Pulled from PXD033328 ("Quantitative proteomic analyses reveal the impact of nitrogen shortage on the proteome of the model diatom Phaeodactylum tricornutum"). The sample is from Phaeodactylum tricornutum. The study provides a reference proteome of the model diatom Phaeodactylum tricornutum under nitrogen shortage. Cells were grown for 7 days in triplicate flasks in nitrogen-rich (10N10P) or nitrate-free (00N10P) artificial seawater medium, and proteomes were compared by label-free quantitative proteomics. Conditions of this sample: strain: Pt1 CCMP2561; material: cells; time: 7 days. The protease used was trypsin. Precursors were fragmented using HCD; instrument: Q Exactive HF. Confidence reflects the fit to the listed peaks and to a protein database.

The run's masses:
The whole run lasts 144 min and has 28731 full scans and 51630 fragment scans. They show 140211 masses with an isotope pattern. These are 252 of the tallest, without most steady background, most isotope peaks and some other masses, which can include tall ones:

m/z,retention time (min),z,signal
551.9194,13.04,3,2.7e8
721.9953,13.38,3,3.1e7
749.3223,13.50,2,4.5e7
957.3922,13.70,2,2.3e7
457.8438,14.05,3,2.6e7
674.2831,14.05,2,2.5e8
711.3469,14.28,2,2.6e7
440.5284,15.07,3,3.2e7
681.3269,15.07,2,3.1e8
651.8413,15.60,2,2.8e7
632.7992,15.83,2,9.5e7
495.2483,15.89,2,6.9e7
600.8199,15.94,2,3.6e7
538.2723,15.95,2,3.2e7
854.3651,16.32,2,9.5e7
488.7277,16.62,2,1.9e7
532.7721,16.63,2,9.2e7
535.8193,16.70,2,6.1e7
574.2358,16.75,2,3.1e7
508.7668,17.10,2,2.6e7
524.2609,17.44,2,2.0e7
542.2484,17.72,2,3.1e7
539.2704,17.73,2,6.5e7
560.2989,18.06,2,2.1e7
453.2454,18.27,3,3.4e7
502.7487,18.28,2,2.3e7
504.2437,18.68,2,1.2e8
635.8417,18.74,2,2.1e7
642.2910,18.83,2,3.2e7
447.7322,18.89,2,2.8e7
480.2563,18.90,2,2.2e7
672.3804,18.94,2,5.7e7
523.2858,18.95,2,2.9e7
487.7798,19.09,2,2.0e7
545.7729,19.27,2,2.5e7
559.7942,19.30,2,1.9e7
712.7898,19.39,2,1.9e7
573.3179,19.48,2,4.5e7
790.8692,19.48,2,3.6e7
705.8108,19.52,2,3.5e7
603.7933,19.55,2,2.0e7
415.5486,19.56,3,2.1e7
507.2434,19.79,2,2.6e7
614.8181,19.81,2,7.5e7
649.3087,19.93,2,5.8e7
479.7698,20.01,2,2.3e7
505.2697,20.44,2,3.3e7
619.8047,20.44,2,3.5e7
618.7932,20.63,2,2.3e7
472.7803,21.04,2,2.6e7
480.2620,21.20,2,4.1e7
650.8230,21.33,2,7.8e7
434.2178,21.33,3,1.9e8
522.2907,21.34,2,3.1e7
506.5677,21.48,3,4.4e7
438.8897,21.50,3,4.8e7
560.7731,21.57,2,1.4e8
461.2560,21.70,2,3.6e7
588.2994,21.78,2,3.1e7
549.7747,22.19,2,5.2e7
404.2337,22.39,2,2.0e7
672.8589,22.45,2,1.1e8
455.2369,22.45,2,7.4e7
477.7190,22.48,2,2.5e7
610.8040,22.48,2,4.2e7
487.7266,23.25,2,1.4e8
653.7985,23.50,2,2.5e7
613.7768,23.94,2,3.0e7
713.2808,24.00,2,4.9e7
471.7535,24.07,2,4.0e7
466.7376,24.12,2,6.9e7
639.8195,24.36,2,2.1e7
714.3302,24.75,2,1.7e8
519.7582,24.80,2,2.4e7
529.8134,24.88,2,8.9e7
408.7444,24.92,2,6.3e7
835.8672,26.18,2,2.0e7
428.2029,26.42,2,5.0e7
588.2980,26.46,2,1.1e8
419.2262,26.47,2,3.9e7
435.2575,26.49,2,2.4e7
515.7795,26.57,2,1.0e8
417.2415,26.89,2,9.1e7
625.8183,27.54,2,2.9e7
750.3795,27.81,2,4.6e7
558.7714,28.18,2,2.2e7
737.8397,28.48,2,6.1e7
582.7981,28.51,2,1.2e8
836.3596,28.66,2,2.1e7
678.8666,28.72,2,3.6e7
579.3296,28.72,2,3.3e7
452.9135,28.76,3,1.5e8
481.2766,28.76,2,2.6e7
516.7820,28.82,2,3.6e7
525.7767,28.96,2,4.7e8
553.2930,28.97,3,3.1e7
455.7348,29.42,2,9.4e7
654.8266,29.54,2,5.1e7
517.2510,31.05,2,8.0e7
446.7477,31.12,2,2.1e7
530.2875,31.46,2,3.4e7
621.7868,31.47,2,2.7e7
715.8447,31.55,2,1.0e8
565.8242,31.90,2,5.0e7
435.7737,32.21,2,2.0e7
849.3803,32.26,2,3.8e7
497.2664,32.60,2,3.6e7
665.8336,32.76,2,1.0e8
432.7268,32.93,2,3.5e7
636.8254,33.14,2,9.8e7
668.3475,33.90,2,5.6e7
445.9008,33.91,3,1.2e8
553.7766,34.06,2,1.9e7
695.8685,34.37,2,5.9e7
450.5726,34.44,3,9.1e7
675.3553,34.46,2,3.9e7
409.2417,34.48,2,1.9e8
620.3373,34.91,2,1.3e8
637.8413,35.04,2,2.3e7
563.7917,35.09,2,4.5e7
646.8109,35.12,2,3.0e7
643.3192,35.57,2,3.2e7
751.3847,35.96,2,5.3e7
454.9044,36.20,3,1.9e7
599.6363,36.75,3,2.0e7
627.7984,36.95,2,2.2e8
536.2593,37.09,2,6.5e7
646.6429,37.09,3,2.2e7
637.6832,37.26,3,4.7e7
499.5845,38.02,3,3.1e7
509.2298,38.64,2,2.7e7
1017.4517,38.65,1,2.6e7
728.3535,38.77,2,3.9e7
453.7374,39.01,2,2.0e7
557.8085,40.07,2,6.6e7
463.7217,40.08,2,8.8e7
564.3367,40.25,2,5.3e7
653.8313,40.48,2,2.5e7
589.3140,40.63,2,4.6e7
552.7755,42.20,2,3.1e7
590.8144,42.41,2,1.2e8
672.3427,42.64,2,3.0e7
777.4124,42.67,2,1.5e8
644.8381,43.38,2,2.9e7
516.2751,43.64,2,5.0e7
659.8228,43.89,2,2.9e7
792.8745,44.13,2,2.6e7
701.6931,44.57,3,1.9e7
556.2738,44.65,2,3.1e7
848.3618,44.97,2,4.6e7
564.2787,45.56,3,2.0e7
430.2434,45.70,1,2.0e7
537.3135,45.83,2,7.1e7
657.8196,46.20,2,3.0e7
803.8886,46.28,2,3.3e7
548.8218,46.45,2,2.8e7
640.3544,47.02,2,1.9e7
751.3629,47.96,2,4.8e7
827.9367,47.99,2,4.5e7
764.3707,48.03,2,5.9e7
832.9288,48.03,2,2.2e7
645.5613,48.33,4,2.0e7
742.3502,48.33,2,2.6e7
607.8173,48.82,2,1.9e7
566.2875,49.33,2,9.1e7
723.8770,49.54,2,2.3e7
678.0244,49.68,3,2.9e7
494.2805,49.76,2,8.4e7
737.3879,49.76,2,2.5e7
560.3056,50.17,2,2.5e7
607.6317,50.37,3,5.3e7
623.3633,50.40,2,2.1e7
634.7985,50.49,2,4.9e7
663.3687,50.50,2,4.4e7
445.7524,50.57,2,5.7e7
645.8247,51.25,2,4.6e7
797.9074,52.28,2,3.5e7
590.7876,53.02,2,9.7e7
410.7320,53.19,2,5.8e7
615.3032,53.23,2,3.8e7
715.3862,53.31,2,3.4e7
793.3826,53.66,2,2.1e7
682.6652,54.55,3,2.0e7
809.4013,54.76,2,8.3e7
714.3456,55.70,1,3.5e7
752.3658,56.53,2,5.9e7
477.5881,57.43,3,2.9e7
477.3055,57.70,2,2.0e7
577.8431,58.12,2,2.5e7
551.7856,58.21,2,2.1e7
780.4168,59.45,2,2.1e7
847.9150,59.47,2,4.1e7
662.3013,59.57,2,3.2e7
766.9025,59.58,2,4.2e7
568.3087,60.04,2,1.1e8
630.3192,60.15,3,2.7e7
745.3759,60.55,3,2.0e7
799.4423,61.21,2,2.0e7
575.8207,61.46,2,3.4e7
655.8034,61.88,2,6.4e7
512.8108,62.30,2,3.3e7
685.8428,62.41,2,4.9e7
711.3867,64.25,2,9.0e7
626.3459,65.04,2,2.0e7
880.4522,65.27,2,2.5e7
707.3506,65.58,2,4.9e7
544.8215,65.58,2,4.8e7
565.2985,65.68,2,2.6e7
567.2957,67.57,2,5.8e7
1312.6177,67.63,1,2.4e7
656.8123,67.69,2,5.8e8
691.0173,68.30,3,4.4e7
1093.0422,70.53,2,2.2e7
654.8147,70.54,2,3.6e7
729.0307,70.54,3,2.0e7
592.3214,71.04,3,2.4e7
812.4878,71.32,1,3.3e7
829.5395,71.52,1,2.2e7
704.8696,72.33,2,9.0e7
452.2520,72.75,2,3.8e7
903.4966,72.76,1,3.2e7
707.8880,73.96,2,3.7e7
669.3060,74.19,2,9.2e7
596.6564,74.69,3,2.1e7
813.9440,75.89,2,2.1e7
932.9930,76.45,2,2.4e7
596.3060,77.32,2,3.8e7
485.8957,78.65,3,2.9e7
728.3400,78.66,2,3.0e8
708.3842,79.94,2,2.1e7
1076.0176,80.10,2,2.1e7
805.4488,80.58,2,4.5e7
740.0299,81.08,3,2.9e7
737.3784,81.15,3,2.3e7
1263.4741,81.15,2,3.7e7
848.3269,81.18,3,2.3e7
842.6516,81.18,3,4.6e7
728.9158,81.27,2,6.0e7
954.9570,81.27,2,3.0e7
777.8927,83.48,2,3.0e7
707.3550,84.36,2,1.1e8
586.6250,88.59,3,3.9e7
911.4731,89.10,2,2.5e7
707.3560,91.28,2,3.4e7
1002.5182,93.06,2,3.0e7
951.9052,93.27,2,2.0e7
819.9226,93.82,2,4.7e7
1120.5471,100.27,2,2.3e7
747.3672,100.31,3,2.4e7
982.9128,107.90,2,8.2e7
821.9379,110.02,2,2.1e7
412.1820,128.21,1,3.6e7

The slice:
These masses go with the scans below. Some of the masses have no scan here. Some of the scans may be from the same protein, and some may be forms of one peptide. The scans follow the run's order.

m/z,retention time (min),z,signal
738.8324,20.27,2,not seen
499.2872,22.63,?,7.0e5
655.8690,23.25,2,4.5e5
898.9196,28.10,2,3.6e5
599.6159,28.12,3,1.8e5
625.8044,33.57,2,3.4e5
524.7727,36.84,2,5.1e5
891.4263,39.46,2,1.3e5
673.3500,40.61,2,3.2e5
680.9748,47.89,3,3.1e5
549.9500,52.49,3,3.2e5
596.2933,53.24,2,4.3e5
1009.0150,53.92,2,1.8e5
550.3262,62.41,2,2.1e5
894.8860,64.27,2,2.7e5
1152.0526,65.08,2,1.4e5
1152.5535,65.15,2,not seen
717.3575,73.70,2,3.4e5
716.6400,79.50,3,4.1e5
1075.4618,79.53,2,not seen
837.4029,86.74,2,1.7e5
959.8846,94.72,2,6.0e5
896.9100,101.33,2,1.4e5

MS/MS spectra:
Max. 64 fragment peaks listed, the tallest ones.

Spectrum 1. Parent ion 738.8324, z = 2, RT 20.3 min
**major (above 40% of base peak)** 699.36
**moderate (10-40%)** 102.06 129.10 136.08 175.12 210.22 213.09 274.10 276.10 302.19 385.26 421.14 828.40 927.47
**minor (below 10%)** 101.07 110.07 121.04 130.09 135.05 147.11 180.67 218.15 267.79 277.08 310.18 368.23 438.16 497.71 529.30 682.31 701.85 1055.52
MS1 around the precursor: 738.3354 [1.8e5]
Best hit: SGEM[Oxidation]QVEPGC[Carbamidomethyl]PIR isolated at M+1 (confidence 99%)
From: Carbamoyltransferase (PTTT1_LOCUS5566, A0A8J9X0U9)
Matched peaks: imm Q = 101.07 | imm E = 102.06 | y1 = 175.12 | b3 = 274.10 | internal-M[Oxidation]Q = 276.10 | internal-EM[Oxidation] = 277.08 | y3-NH3 = 368.23 | y3 = 385.26 | b4 = 421.14 | y6 = 699.36 | y7 = 828.40 | y8 = 927.47 | y9 = 1055.52

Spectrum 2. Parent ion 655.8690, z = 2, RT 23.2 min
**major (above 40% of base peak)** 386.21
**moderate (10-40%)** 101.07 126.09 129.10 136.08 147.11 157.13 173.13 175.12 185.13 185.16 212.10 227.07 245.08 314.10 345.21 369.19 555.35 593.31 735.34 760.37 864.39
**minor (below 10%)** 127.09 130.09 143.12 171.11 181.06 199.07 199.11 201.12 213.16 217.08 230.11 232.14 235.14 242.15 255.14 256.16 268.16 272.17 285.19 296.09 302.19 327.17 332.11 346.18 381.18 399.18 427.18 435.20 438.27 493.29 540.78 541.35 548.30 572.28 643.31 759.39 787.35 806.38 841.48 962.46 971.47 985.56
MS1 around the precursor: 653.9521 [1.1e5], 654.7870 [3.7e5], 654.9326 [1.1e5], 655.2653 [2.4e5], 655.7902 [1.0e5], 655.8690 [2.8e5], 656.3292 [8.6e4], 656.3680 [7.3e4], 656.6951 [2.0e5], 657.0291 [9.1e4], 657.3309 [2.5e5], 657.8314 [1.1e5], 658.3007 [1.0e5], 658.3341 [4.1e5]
Best hit: VLQETGQPLPTK (confidence 90%)
From: SET domain-containing protein (PHATRDRAFT_45088, B7FWF2)
Matched peaks: imm Q = 101.07 | y1-H2O = 129.10 | y1-NH3 = 130.09 | y1 = 147.11 | a2 = 185.16 | b2 = 213.16 | y3 = 345.21 | y10-H2O²⁺ = 540.78 | y5 = 555.35 | y8 = 841.48
Likely also present: EDSLEYADPNR (2+), giving y1 = 175.12 | b2 = 245.08 | b3 = 332.11 | y3 = 386.21 | y5 = 572.28 | y6 = 735.34 | y7 = 864.39

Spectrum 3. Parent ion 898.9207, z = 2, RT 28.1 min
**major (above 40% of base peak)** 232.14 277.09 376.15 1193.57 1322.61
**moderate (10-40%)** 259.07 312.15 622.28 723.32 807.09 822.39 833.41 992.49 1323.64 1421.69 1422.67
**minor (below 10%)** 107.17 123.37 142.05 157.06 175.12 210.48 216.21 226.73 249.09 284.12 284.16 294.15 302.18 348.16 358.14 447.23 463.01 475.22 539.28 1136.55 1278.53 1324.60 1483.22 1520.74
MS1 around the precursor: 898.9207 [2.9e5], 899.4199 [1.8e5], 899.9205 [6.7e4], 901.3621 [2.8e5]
Best hit: M[Oxidation]EVVEGGSGIVTSSTDGR (confidence 99%)
From: Dynein intermediate chain (PHATRDRAFT_46969, B7G1Z9)
Matched peaks: y1 = 175.12 | y2 = 232.14 | a2 = 249.09 | b2-H2O = 259.07 | b2 = 277.09 | b3-CH4SO = 312.15 | a3 = 348.16 | b3-H2O = 358.14 | b3 = 376.15 | a4 = 447.23 | b4 = 475.22 | y6 = 622.28 | y7 = 723.32 | y8 = 822.39 | y10 = 992.49 | y12 = 1136.55 | y13 = 1193.57 | y14 = 1322.61 | y15 = 1421.69 | y16 = 1520.74

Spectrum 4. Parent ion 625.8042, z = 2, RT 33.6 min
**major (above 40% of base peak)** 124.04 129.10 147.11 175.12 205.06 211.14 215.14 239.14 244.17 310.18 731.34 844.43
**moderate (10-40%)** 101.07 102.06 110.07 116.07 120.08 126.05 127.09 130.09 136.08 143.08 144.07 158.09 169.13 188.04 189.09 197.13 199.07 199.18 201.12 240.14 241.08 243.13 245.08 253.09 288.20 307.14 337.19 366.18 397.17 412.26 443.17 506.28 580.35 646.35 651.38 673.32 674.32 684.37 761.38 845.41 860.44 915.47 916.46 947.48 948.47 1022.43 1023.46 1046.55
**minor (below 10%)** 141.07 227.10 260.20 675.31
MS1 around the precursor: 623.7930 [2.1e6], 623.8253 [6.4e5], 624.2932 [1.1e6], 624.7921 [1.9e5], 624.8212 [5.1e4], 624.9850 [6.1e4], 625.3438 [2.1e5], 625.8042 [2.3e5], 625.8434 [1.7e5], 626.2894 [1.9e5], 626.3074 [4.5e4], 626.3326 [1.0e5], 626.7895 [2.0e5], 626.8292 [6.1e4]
Best hit: GM[Oxidation]VSVDAITADR (confidence 90%)
From: Uncharacterized protein (PTTT1_LOCUS8684, A0A8J9S1E6)
Matched peaks: b2-CH4SO = 141.07 | y1-NH3 = 158.09 | y1 = 175.12 | b2 = 205.06 | y6 = 646.35 | y7 = 761.38 | y8 = 860.44 | y9 = 947.48 | y10 = 1046.55

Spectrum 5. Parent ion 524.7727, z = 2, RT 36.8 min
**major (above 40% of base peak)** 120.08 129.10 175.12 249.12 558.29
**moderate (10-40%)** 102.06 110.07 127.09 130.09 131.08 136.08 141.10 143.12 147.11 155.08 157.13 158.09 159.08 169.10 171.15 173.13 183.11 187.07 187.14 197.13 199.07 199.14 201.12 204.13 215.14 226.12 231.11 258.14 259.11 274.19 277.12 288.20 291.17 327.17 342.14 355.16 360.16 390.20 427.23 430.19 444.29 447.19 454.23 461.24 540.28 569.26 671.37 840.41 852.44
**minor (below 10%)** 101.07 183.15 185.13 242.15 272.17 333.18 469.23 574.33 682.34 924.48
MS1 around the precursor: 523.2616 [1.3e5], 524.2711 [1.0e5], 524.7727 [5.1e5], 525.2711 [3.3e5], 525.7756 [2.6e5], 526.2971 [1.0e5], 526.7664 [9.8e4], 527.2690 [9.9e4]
Best hit: EFTLPAGEGK (confidence 90%)
From: NAD-dependent epimerase/dehydratase domain-containing protein (PTTT1_LOCUS29762, A0A8J9TFB8)
Matched peaks: a1 = 102.06 | imm F = 120.08 | y1-H2O = 129.10 | y1-NH3 = 130.09 | y1 = 147.11 | y2 = 204.13 | internal-PAG = 226.12 | a2 = 249.12 | b2-H2O = 259.11 | b2 = 277.12 | y3 = 333.18 | internal-PAGE = 355.16 | b3-H2O = 360.16 | y4 = 390.20 | y5 = 461.24 | y6-H2O = 540.28 | y6 = 558.29 | y7 = 671.37

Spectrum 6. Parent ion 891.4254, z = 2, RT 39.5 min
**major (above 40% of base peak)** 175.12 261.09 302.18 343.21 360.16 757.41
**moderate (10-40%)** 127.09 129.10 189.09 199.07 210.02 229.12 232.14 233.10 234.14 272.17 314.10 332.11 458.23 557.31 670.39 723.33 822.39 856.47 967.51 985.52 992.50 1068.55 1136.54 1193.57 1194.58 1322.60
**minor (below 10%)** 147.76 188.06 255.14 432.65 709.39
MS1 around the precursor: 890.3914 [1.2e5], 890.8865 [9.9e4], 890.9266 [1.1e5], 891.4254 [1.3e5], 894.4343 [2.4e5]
Best hit: MEVVEGGSGIVTSSTDGR isolated at M+1 (confidence 99%)
From: Dynein intermediate chain (PHATRDRAFT_46969, B7G1Z9)
Matched peaks: y1 = 175.12 | y2 = 232.14 | a2 = 233.10 | b2 = 261.09 | b3 = 360.16 | y7 = 723.33 | y8 = 822.39 | y10 = 992.50 | y12 = 1136.54 | y13 = 1193.57 | y13 13C = 1194.58 | y14 = 1322.60

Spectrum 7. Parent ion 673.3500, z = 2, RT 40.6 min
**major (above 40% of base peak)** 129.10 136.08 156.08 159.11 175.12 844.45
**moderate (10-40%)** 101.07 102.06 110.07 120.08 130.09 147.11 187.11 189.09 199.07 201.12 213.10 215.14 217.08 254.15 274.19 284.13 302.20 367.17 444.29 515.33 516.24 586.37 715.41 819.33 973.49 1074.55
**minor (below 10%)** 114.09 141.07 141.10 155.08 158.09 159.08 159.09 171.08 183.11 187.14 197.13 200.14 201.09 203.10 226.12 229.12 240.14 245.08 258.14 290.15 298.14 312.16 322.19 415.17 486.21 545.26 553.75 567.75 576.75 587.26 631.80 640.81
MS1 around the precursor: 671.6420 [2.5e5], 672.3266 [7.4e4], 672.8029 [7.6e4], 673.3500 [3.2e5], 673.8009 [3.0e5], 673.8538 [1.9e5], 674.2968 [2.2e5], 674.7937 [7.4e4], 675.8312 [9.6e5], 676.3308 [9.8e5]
Best hit: GTLTEEEAAGIVR (confidence 99%)
From: Protein kinase domain-containing protein (PTTT1_LOCUS46181, A0A8J9TCI0)
Matched peaks: imm E = 102.06 | b2-H2O = 141.07 | y1-NH3 = 158.09 | b2 = 159.08 | y1 = 175.12 | b3-H2O = 254.15 | y2 = 274.19 | y4 = 444.29 | y5 = 515.33 | y6 = 586.37 | y7 = 715.41 | y8 = 844.45 | y9 = 973.49 | y10 = 1074.55

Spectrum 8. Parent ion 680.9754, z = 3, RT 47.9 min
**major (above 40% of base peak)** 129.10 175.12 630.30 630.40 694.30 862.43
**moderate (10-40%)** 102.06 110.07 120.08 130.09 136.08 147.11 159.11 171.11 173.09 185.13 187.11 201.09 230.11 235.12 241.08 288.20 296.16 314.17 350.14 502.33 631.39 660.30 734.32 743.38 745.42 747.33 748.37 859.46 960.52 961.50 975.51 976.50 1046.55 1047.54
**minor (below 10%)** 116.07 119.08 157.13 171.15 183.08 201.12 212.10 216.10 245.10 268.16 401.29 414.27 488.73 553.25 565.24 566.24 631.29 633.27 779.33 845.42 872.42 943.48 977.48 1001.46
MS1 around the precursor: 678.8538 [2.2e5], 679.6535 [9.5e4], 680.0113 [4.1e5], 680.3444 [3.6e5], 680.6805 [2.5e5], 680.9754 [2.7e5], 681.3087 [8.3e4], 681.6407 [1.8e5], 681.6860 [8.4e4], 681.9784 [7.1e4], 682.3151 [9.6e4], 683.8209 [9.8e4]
Best hit: TQEHHTIEEELGEM[Oxidation]WR (confidence 90%)
From: Uncharacterized protein (PTTT1_LOCUS8501, A0A8J9T027)
Matched peaks: imm E = 102.06 | imm H = 110.07 | y1 = 175.12 | b2-H2O = 212.10 | b2 = 230.11 | b8²⁺ = 488.73 | b9²⁺ = 553.25 | y5-CH4SO = 630.30 | b5 = 633.27 | y5 = 694.30 | b6 = 734.32 | y7-CH4SO = 872.42

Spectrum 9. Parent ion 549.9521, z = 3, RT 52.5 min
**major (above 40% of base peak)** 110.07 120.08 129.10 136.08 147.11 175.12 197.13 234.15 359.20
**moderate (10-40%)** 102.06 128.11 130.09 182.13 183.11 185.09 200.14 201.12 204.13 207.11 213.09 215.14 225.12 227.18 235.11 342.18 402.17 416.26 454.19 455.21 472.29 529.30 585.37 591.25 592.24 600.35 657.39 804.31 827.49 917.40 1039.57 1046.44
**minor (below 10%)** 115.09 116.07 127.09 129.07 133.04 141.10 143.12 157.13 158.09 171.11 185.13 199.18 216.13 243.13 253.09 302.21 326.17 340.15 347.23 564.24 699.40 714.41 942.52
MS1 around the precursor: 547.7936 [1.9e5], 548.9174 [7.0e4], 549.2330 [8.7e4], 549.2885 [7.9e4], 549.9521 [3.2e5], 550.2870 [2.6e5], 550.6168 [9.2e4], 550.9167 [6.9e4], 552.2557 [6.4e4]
Best hit: QVEDHPDLELLPSR (confidence 99%)
From: Uncharacterized protein (PTTT1_LOCUS8684, A0A8J9S1E6)
Matched peaks: imm E = 102.06 | imm H = 110.07 | y1-NH3 = 158.09 | y1 = 175.12 | a2 = 200.14 | internal-PDL = 326.17 | b3-NH3 = 340.15 | y3-NH3 = 342.18 | y3 = 359.20 | b7-H2O²⁺ = 402.17 | b4-H2O = 454.19 | internal-PDLE = 455.21 | y4 = 472.29 | y5 = 585.37 | b5-H2O = 591.25 | b5-NH3 = 592.24 | y6 = 714.41 | b7-NH3 = 804.31 | y7 = 827.49 | b8-NH3 = 917.40 | y8 = 942.52 | y9 = 1039.57 | b9-NH3 = 1046.44

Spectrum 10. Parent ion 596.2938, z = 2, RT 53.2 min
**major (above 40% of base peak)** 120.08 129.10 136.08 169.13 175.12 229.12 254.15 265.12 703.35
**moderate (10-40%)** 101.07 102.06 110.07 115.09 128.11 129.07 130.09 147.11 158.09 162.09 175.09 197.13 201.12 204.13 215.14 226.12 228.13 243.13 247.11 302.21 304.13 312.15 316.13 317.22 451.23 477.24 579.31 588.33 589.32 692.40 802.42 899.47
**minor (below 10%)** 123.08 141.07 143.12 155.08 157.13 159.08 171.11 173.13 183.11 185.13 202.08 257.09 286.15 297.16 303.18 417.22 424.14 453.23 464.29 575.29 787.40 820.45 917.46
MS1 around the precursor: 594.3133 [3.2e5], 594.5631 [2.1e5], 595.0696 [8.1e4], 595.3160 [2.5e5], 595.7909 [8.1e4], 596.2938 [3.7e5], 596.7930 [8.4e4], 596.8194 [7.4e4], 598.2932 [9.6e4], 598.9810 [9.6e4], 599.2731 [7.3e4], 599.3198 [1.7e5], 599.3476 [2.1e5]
Best hit: EYPVDWVQR (confidence 99%)
From: Uncharacterized protein (PTTT1_LOCUS8684, A0A8J9S1E6)
Matched peaks: imm Q = 101.07 | a1 = 102.06 | imm Y = 136.08 | y1-NH3 = 158.09 | y1 = 175.12 | a2 = 265.12 | y2-NH3 = 286.15 | y2 = 303.18 | internal-PVD = 312.15 | y4 = 588.33 | y5 = 703.35 | y6 = 802.42 | y7 = 899.47

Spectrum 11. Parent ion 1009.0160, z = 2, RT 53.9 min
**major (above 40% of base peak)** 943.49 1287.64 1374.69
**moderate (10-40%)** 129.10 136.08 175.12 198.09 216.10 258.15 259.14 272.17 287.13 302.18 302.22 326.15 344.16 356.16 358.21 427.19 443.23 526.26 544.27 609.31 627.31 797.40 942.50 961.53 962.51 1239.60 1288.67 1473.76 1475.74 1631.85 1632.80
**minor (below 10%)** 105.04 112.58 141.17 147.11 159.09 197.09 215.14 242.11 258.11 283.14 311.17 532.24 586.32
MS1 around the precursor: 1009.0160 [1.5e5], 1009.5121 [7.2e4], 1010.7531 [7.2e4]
Best hit: GSAAVSAVSPNDTLSSSLTPR (confidence 90%)
From: Dynein intermediate chain (PHATRDRAFT_46969, B7G1Z9)
Matched peaks: y1 = 175.12 | b3-H2O = 198.09 | internal-TL = 215.14 | b3 = 216.10 | internal-AVS = 258.15 | a4 = 259.14 | y2 = 272.17 | b4 = 287.13 | b7-H2O = 526.26 | b7 = 544.27 | y9 = 961.53 | y12 = 1287.64 | y13 = 1374.69 | y14 = 1473.76 | y16 = 1631.85

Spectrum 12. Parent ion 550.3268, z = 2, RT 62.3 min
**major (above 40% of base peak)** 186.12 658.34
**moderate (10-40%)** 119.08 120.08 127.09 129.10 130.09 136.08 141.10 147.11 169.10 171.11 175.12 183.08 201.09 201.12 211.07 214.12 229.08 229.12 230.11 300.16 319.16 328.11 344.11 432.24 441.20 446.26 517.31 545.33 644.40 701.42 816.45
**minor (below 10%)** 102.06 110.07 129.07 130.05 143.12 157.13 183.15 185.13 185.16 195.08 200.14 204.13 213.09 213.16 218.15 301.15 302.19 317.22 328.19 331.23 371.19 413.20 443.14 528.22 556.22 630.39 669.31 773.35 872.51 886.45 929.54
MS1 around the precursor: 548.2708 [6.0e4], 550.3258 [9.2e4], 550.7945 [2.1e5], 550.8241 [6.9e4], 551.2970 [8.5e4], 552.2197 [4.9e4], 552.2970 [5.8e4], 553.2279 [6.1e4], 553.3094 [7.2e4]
Best hit: VALDAIALASR (confidence 90%)
From: Carbamoyltransferase (PTTT1_LOCUS5566, A0A8J9X0U9)
Matched peaks: a2 = 143.12 | b2 = 171.11 | y1 = 175.12 | y4 = 446.26 | y5 = 517.31 | y6 = 630.39 | y7 = 701.42 | y8 = 816.45 | y9 = 929.54

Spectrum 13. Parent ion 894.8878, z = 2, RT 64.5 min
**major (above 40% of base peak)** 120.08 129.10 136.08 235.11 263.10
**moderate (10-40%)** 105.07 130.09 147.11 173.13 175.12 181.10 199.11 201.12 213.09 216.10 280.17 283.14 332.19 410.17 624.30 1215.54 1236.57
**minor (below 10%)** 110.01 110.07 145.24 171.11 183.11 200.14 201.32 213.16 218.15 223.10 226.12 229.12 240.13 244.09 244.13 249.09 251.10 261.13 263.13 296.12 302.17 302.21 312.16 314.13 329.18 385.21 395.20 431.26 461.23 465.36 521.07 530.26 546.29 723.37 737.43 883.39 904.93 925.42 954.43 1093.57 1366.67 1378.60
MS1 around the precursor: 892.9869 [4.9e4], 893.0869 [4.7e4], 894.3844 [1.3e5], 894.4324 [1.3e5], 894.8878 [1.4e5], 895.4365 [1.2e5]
Best hit: DFFYSSSAC[Carbamidomethyl]VYNEAK isolated at M+1 (confidence 99%)
From: NAD-dependent epimerase/dehydratase domain-containing protein (PTTT1_LOCUS29762, A0A8J9TFB8)
Matched peaks: imm F = 120.08 | y1-H2O = 129.10 | y1-NH3 = 130.09 | imm Y = 136.08 | y1 = 147.11 | y2-H2O = 200.14 | y2-NH3 = 201.12 | internal-NE-CO = 216.10 | y2 = 218.15 | a2 = 235.11 | internal-NE = 244.09 | internal-YS = 251.10 | b2 = 263.10 | y3-H2O = 329.18 | b3 = 410.17 | y4 = 461.23 | y5 = 624.30 | y6 = 723.37 | y8 = 954.43 | y11 = 1215.54 | y12 = 1378.60

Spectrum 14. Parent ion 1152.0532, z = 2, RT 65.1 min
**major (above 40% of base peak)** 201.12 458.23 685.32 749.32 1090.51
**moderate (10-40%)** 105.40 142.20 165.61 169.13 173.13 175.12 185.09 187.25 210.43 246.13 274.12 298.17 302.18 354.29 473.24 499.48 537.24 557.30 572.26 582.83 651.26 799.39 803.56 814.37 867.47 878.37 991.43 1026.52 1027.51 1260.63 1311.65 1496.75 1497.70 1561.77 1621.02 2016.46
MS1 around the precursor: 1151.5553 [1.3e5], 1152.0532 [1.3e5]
Best hit: SLEDPVTGQDGIVIEPDAM[Oxidation]SGR isolated at M+1 (confidence 90%)
From: Dynein intermediate chain (PHATRDRAFT_46969, B7G1Z9)
Matched peaks: a2 = 173.13 | y1 = 175.12 | b2 = 201.12 | internal-PVT = 298.17 | y5-CH4SO = 473.24 | y5 = 537.24 | y7-CH4SO = 685.32 | y7 = 749.32 | b8 = 799.39 | y8-CH4SO = 814.37 | y8 = 878.37 | y9 = 991.43 | y10-CH4SO = 1026.52 | y10 = 1090.51 | y12 = 1260.63 | b13 = 1311.65

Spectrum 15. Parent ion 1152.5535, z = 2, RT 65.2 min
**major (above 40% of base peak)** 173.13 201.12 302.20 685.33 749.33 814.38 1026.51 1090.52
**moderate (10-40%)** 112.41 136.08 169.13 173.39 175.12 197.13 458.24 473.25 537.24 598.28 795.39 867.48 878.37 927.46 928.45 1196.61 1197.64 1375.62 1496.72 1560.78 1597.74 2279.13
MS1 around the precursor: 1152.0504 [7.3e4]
Best hit: SLEDPVTGQDGIVIEPDAM[Oxidation]SGR isolated at M+2 (confidence 90%)
From: Dynein intermediate chain (PHATRDRAFT_46969, B7G1Z9)
Matched peaks: a2 = 173.13 | y1 = 175.12 | b2 = 201.12 | y5-CH4SO = 473.25 | y5 = 537.24 | internal-PVTGQD = 598.28 | y7-CH4SO = 685.33 | y7 = 749.33 | y8 = 878.37 | b9 = 927.46 | y10 = 1090.52

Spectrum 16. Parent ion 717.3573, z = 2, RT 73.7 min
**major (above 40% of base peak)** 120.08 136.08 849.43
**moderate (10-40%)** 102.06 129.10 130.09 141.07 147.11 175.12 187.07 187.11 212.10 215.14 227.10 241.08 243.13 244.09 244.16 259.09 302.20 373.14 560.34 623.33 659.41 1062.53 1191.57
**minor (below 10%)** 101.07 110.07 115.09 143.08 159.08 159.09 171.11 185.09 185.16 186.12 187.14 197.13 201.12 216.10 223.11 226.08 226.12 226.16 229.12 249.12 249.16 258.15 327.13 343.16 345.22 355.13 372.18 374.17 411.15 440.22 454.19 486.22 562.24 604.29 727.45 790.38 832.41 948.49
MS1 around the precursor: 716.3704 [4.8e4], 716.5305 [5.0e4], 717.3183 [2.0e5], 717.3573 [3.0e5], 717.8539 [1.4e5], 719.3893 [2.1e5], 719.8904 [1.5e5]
Best hit: IEENVPEFMGIR (confidence 99%)
From: Uncharacterized protein (PTTT1_LOCUS8501, A0A8J9T027)
Matched peaks: imm E = 102.06 | imm F = 120.08 | internal-GI = 171.11 | y1 = 175.12 | internal-VP = 197.13 | a2 = 215.14 | internal-EN-CO = 216.10 | internal-EN-H2O = 226.08 | internal-PE = 227.10 | internal-EE-H2O = 241.08 | b2 = 243.13 | internal-EN = 244.09 | internal-EE = 259.09 | internal-ENV = 343.16 | y3 = 345.22 | b3 = 372.18 | internal-PEF = 374.17 | internal-ENVP = 440.22 | b4 = 486.22 | y5 = 623.33 | y7-NH3 = 832.41 | y7 = 849.43 | y8 = 948.49 | y9 = 1062.53 | y10 = 1191.57

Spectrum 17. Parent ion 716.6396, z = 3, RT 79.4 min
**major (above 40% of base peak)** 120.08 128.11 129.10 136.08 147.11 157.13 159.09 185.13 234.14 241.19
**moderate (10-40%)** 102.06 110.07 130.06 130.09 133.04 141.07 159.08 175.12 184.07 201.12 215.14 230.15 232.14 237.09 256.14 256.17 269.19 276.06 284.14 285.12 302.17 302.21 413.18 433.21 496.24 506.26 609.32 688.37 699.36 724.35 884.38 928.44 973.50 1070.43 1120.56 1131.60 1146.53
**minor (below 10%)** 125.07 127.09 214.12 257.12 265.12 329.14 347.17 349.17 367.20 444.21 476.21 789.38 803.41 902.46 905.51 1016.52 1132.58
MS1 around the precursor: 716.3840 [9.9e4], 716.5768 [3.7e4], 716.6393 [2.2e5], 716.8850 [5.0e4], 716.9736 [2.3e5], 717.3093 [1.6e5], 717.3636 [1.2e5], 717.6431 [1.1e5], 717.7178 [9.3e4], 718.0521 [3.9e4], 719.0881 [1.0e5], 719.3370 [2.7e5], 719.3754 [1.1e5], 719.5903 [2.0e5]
Best hit: TKEFPWEC[Carbamidomethyl]GEC[Carbamidomethyl]DLFDSK (confidence 99%)
From: Uncharacterized protein (PTTT1_LOCUS8501, A0A8J9T027)
Matched peaks: imm E = 102.06 | imm F = 120.08 | y1-H2O = 129.10 | y1-NH3 = 130.09 | imm C(cam) = 133.04 | y1 = 147.11 | imm W = 159.09 | b2 = 230.15 | y2 = 234.14 | y3 = 349.17 | internal-PWE = 413.18 | y4 = 496.24 | b4 = 506.26 | y5 = 609.32 | y6 = 724.35 | b6 = 789.38 | y7 = 884.38 | y9 = 1070.43

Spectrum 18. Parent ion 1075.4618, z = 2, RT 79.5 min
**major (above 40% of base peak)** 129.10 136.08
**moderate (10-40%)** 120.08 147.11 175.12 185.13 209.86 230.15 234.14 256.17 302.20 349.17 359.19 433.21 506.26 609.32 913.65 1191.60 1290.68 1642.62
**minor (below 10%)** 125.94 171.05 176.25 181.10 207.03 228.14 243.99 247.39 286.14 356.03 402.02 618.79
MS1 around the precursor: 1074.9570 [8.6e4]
Best hit: TKEFPWEC[Carbamidomethyl]GEC[Carbamidomethyl]DLFDSK isolated at M+2 (confidence 90%)
From: Uncharacterized protein (PTTT1_LOCUS8501, A0A8J9T027)
Matched peaks: imm F = 120.08 | y1-H2O = 129.10 | y1 = 147.11 | b2 = 230.15 | y2 = 234.14 | y3 = 349.17 | b3 = 359.19 | b4 = 506.26 | y5 = 609.32

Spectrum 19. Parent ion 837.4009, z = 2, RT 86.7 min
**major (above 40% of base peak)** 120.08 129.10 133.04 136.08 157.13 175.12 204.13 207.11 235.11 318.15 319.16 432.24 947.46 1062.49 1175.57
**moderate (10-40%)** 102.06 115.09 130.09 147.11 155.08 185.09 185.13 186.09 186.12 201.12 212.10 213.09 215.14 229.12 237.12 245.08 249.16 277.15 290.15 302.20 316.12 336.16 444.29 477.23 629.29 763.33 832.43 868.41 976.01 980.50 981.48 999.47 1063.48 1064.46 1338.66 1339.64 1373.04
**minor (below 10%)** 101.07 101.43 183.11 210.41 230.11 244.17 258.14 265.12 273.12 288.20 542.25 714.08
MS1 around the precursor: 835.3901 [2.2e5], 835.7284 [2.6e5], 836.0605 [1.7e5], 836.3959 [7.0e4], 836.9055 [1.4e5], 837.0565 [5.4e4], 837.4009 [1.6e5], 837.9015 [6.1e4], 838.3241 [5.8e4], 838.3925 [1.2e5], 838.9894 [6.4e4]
Best hit: SFTYIDDC[Carbamidomethyl]VEGVLR (confidence 90%)
From: NAD-dependent epimerase/dehydratase domain-containing protein (PTTT1_LOCUS29762, A0A8J9TFB8)
Matched peaks: imm E = 102.06 | imm F = 120.08 | imm C(cam) = 133.04 | imm Y = 136.08 | y1 = 175.12 | internal-ID-CO = 201.12 | a2 = 207.11 | internal-ID = 229.12 | b2 = 235.11 | internal-TY-CO = 237.12 | internal-TY = 265.12 | y2 = 288.20 | b3-H2O = 318.15 | b3 = 336.16 | y4 = 444.29 | y7 = 832.43 | y8 = 947.46 | y9 = 1062.49 | y10 = 1175.57 | y11 = 1338.66

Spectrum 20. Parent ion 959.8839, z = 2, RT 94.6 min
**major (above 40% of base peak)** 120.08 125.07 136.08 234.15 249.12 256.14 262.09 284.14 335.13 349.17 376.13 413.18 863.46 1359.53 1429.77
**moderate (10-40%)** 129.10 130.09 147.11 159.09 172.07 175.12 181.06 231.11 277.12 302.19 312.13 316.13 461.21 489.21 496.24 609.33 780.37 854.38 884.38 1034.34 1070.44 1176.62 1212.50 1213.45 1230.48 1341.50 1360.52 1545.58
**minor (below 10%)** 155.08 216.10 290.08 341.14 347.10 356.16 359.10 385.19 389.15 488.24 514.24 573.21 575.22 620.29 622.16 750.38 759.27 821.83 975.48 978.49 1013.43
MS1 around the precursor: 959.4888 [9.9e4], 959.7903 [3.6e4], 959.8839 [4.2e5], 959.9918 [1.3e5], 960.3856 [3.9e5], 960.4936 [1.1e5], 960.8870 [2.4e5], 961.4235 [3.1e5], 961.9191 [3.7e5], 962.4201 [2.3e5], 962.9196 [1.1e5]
Against scan 17, this peptide measures about 229.14 Da lighter. Recurring here: that scan's y1, y2, y3, y4, y5, y7 and y9. Shifted by that mass: that scan's b4 to 277.12 (b2 here).
Best hit: EFPWEC[Carbamidomethyl]GEC[Carbamidomethyl]DLFDSK (confidence 99%)
From: Uncharacterized protein (PTTT1_LOCUS8501, A0A8J9T027)
Matched peaks: imm F = 120.08 | y1-H2O = 129.10 | y1-NH3 = 130.09 | y1 = 147.11 | imm W = 159.09 | y2 = 234.15 | a2 = 249.12 | b2 = 277.12 | internal-EC[Carbamidomethyl]G = 347.10 | y3 = 349.17 | b3-H2O = 356.16 | internal-C[Carbamidomethyl]DL = 389.15 | internal-PWE = 413.18 | y4 = 496.24 | internal-PWEC[Carbamidomethyl] = 573.21 | y5 = 609.33 | y13²⁺ = 821.83 | y7 = 884.38 | y8 = 1013.43 | y9 = 1070.44 | y10-NH3 = 1213.45 | y10 = 1230.48 | y11-H2O = 1341.50 | y11 = 1359.53 | y12 = 1545.58

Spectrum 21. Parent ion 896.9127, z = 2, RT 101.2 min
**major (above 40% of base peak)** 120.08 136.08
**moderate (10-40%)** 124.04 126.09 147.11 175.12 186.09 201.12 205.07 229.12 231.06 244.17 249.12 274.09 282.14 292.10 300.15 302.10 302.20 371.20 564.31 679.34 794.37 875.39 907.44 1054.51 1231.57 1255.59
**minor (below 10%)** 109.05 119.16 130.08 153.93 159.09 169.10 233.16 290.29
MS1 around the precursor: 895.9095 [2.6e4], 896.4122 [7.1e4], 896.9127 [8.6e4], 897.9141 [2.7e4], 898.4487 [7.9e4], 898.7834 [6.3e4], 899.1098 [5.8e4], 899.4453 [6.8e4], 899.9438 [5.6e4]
Best hit: DDALFGWIEEQQEGR (confidence 70%) / none of these (confidence 30%)
From: Uncharacterized protein (PTTT1_LOCUS8684, A0A8J9S1E6), if the peptide is right
Matched peaks: imm F = 120.08 | imm W = 159.09 | y1 = 175.12 | b2 = 231.06 | internal-DAL = 300.15 | b3 = 302.10 | y7 = 875.39 | y10 = 1231.57

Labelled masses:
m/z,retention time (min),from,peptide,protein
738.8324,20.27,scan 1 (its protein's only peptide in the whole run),SGEM[Oxidation]QVEPGC[Carbamidomethyl]PIR isolated at M+1,Carbamoyltransferase (A0A8J9X0U9) (rests on one peptide)
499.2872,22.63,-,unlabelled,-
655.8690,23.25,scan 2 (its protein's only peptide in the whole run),VLQETGQPLPTK,SET domain-containing protein (B7FWF2) (rests on one peptide)
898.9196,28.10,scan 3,M[Oxidation]EVVEGGSGIVTSSTDGR,Dynein intermediate chain (B7G1Z9)
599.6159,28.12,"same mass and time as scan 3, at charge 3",M[Oxidation]EVVEGGSGIVTSSTDGR,Dynein intermediate chain (B7G1Z9)
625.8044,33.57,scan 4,GM[Oxidation]VSVDAITADR,Uncharacterized protein (A0A8J9S1E6)
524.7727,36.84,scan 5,EFTLPAGEGK,NAD-dependent epimerase/dehydratase domain-containing protein (A0A8J9TFB8)
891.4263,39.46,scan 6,MEVVEGGSGIVTSSTDGR isolated at M+1,Dynein intermediate chain (B7G1Z9)
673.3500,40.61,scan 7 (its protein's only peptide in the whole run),GTLTEEEAAGIVR,Protein kinase domain-containing protein (A0A8J9TCI0) (rests on one peptide)
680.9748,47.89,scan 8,TQEHHTIEEELGEM[Oxidation]WR,Uncharacterized protein (A0A8J9T027)
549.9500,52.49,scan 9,QVEDHPDLELLPSR,Uncharacterized protein (A0A8J9S1E6)
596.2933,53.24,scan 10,EYPVDWVQR,Uncharacterized protein (A0A8J9S1E6)
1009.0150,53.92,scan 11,GSAAVSAVSPNDTLSSSLTPR,Dynein intermediate chain (B7G1Z9)
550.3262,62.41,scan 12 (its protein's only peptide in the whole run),VALDAIALASR,Carbamoyltransferase (A0A8J9X0U9) (rests on one peptide)
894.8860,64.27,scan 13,DFFYSSSAC[Carbamidomethyl]VYNEAK isolated at M+1,NAD-dependent epimerase/dehydratase domain-containing protein (A0A8J9TFB8)
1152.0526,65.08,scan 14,SLEDPVTGQDGIVIEPDAM[Oxidation]SGR isolated at M+1,Dynein intermediate chain (B7G1Z9)
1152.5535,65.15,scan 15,SLEDPVTGQDGIVIEPDAM[Oxidation]SGR isolated at M+2,Dynein intermediate chain (B7G1Z9)
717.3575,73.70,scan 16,IEENVPEFMGIR,Uncharacterized protein (A0A8J9T027)
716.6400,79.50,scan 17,TKEFPWEC[Carbamidomethyl]GEC[Carbamidomethyl]DLFDSK,Uncharacterized protein (A0A8J9T027)
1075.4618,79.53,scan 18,TKEFPWEC[Carbamidomethyl]GEC[Carbamidomethyl]DLFDSK isolated at M+2,Uncharacterized protein (A0A8J9T027)
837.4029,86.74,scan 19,SFTYIDDC[Carbamidomethyl]VEGVLR,NAD-dependent epimerase/dehydratase domain-containing protein (A0A8J9TFB8)
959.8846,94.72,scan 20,EFPWEC[Carbamidomethyl]GEC[Carbamidomethyl]DLFDSK,Uncharacterized protein (A0A8J9T027)
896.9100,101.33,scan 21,DDALFGWIEEQQEGR (uncertain),"Uncharacterized protein (A0A8J9S1E6), if the peptide is right"

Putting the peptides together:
- Scans 1 and 12: 2 peptides of Carbamoyltransferase (PTTT1_LOCUS5566, A0A8J9X0U9). These scans cover residues 454-464 and 797-809 of its 919 residues.
- Scans 3, 6, 11, 14 and 15: 3 peptides of Dynein intermediate chain (PHATRDRAFT_46969, B7G1Z9). These scans cover residues 285-305, 393-410 and 584-605 of its 660 residues.
- Scans 4, 9 and 10: 3 peptides of Uncharacterized protein (PTTT1_LOCUS8684, A0A8J9S1E6). These scans cover residues 102-113 and 239-261 of its 331 residues. Scan 21 may belong here too.
- Scans 5, 13 and 19: 3 peptides of NAD-dependent epimerase/dehydratase domain-containing protein (PTTT1_LOCUS29762, A0A8J9TFB8). These scans cover residues 5-14, 123-137 and 230-243 of its 364 residues.
- Scans 8, 16, 17, 18 and 20: 4 peptides of Uncharacterized protein (PTTT1_LOCUS8501, A0A8J9T027). These scans cover residues 55-70 and 100-128 of its 138 residues.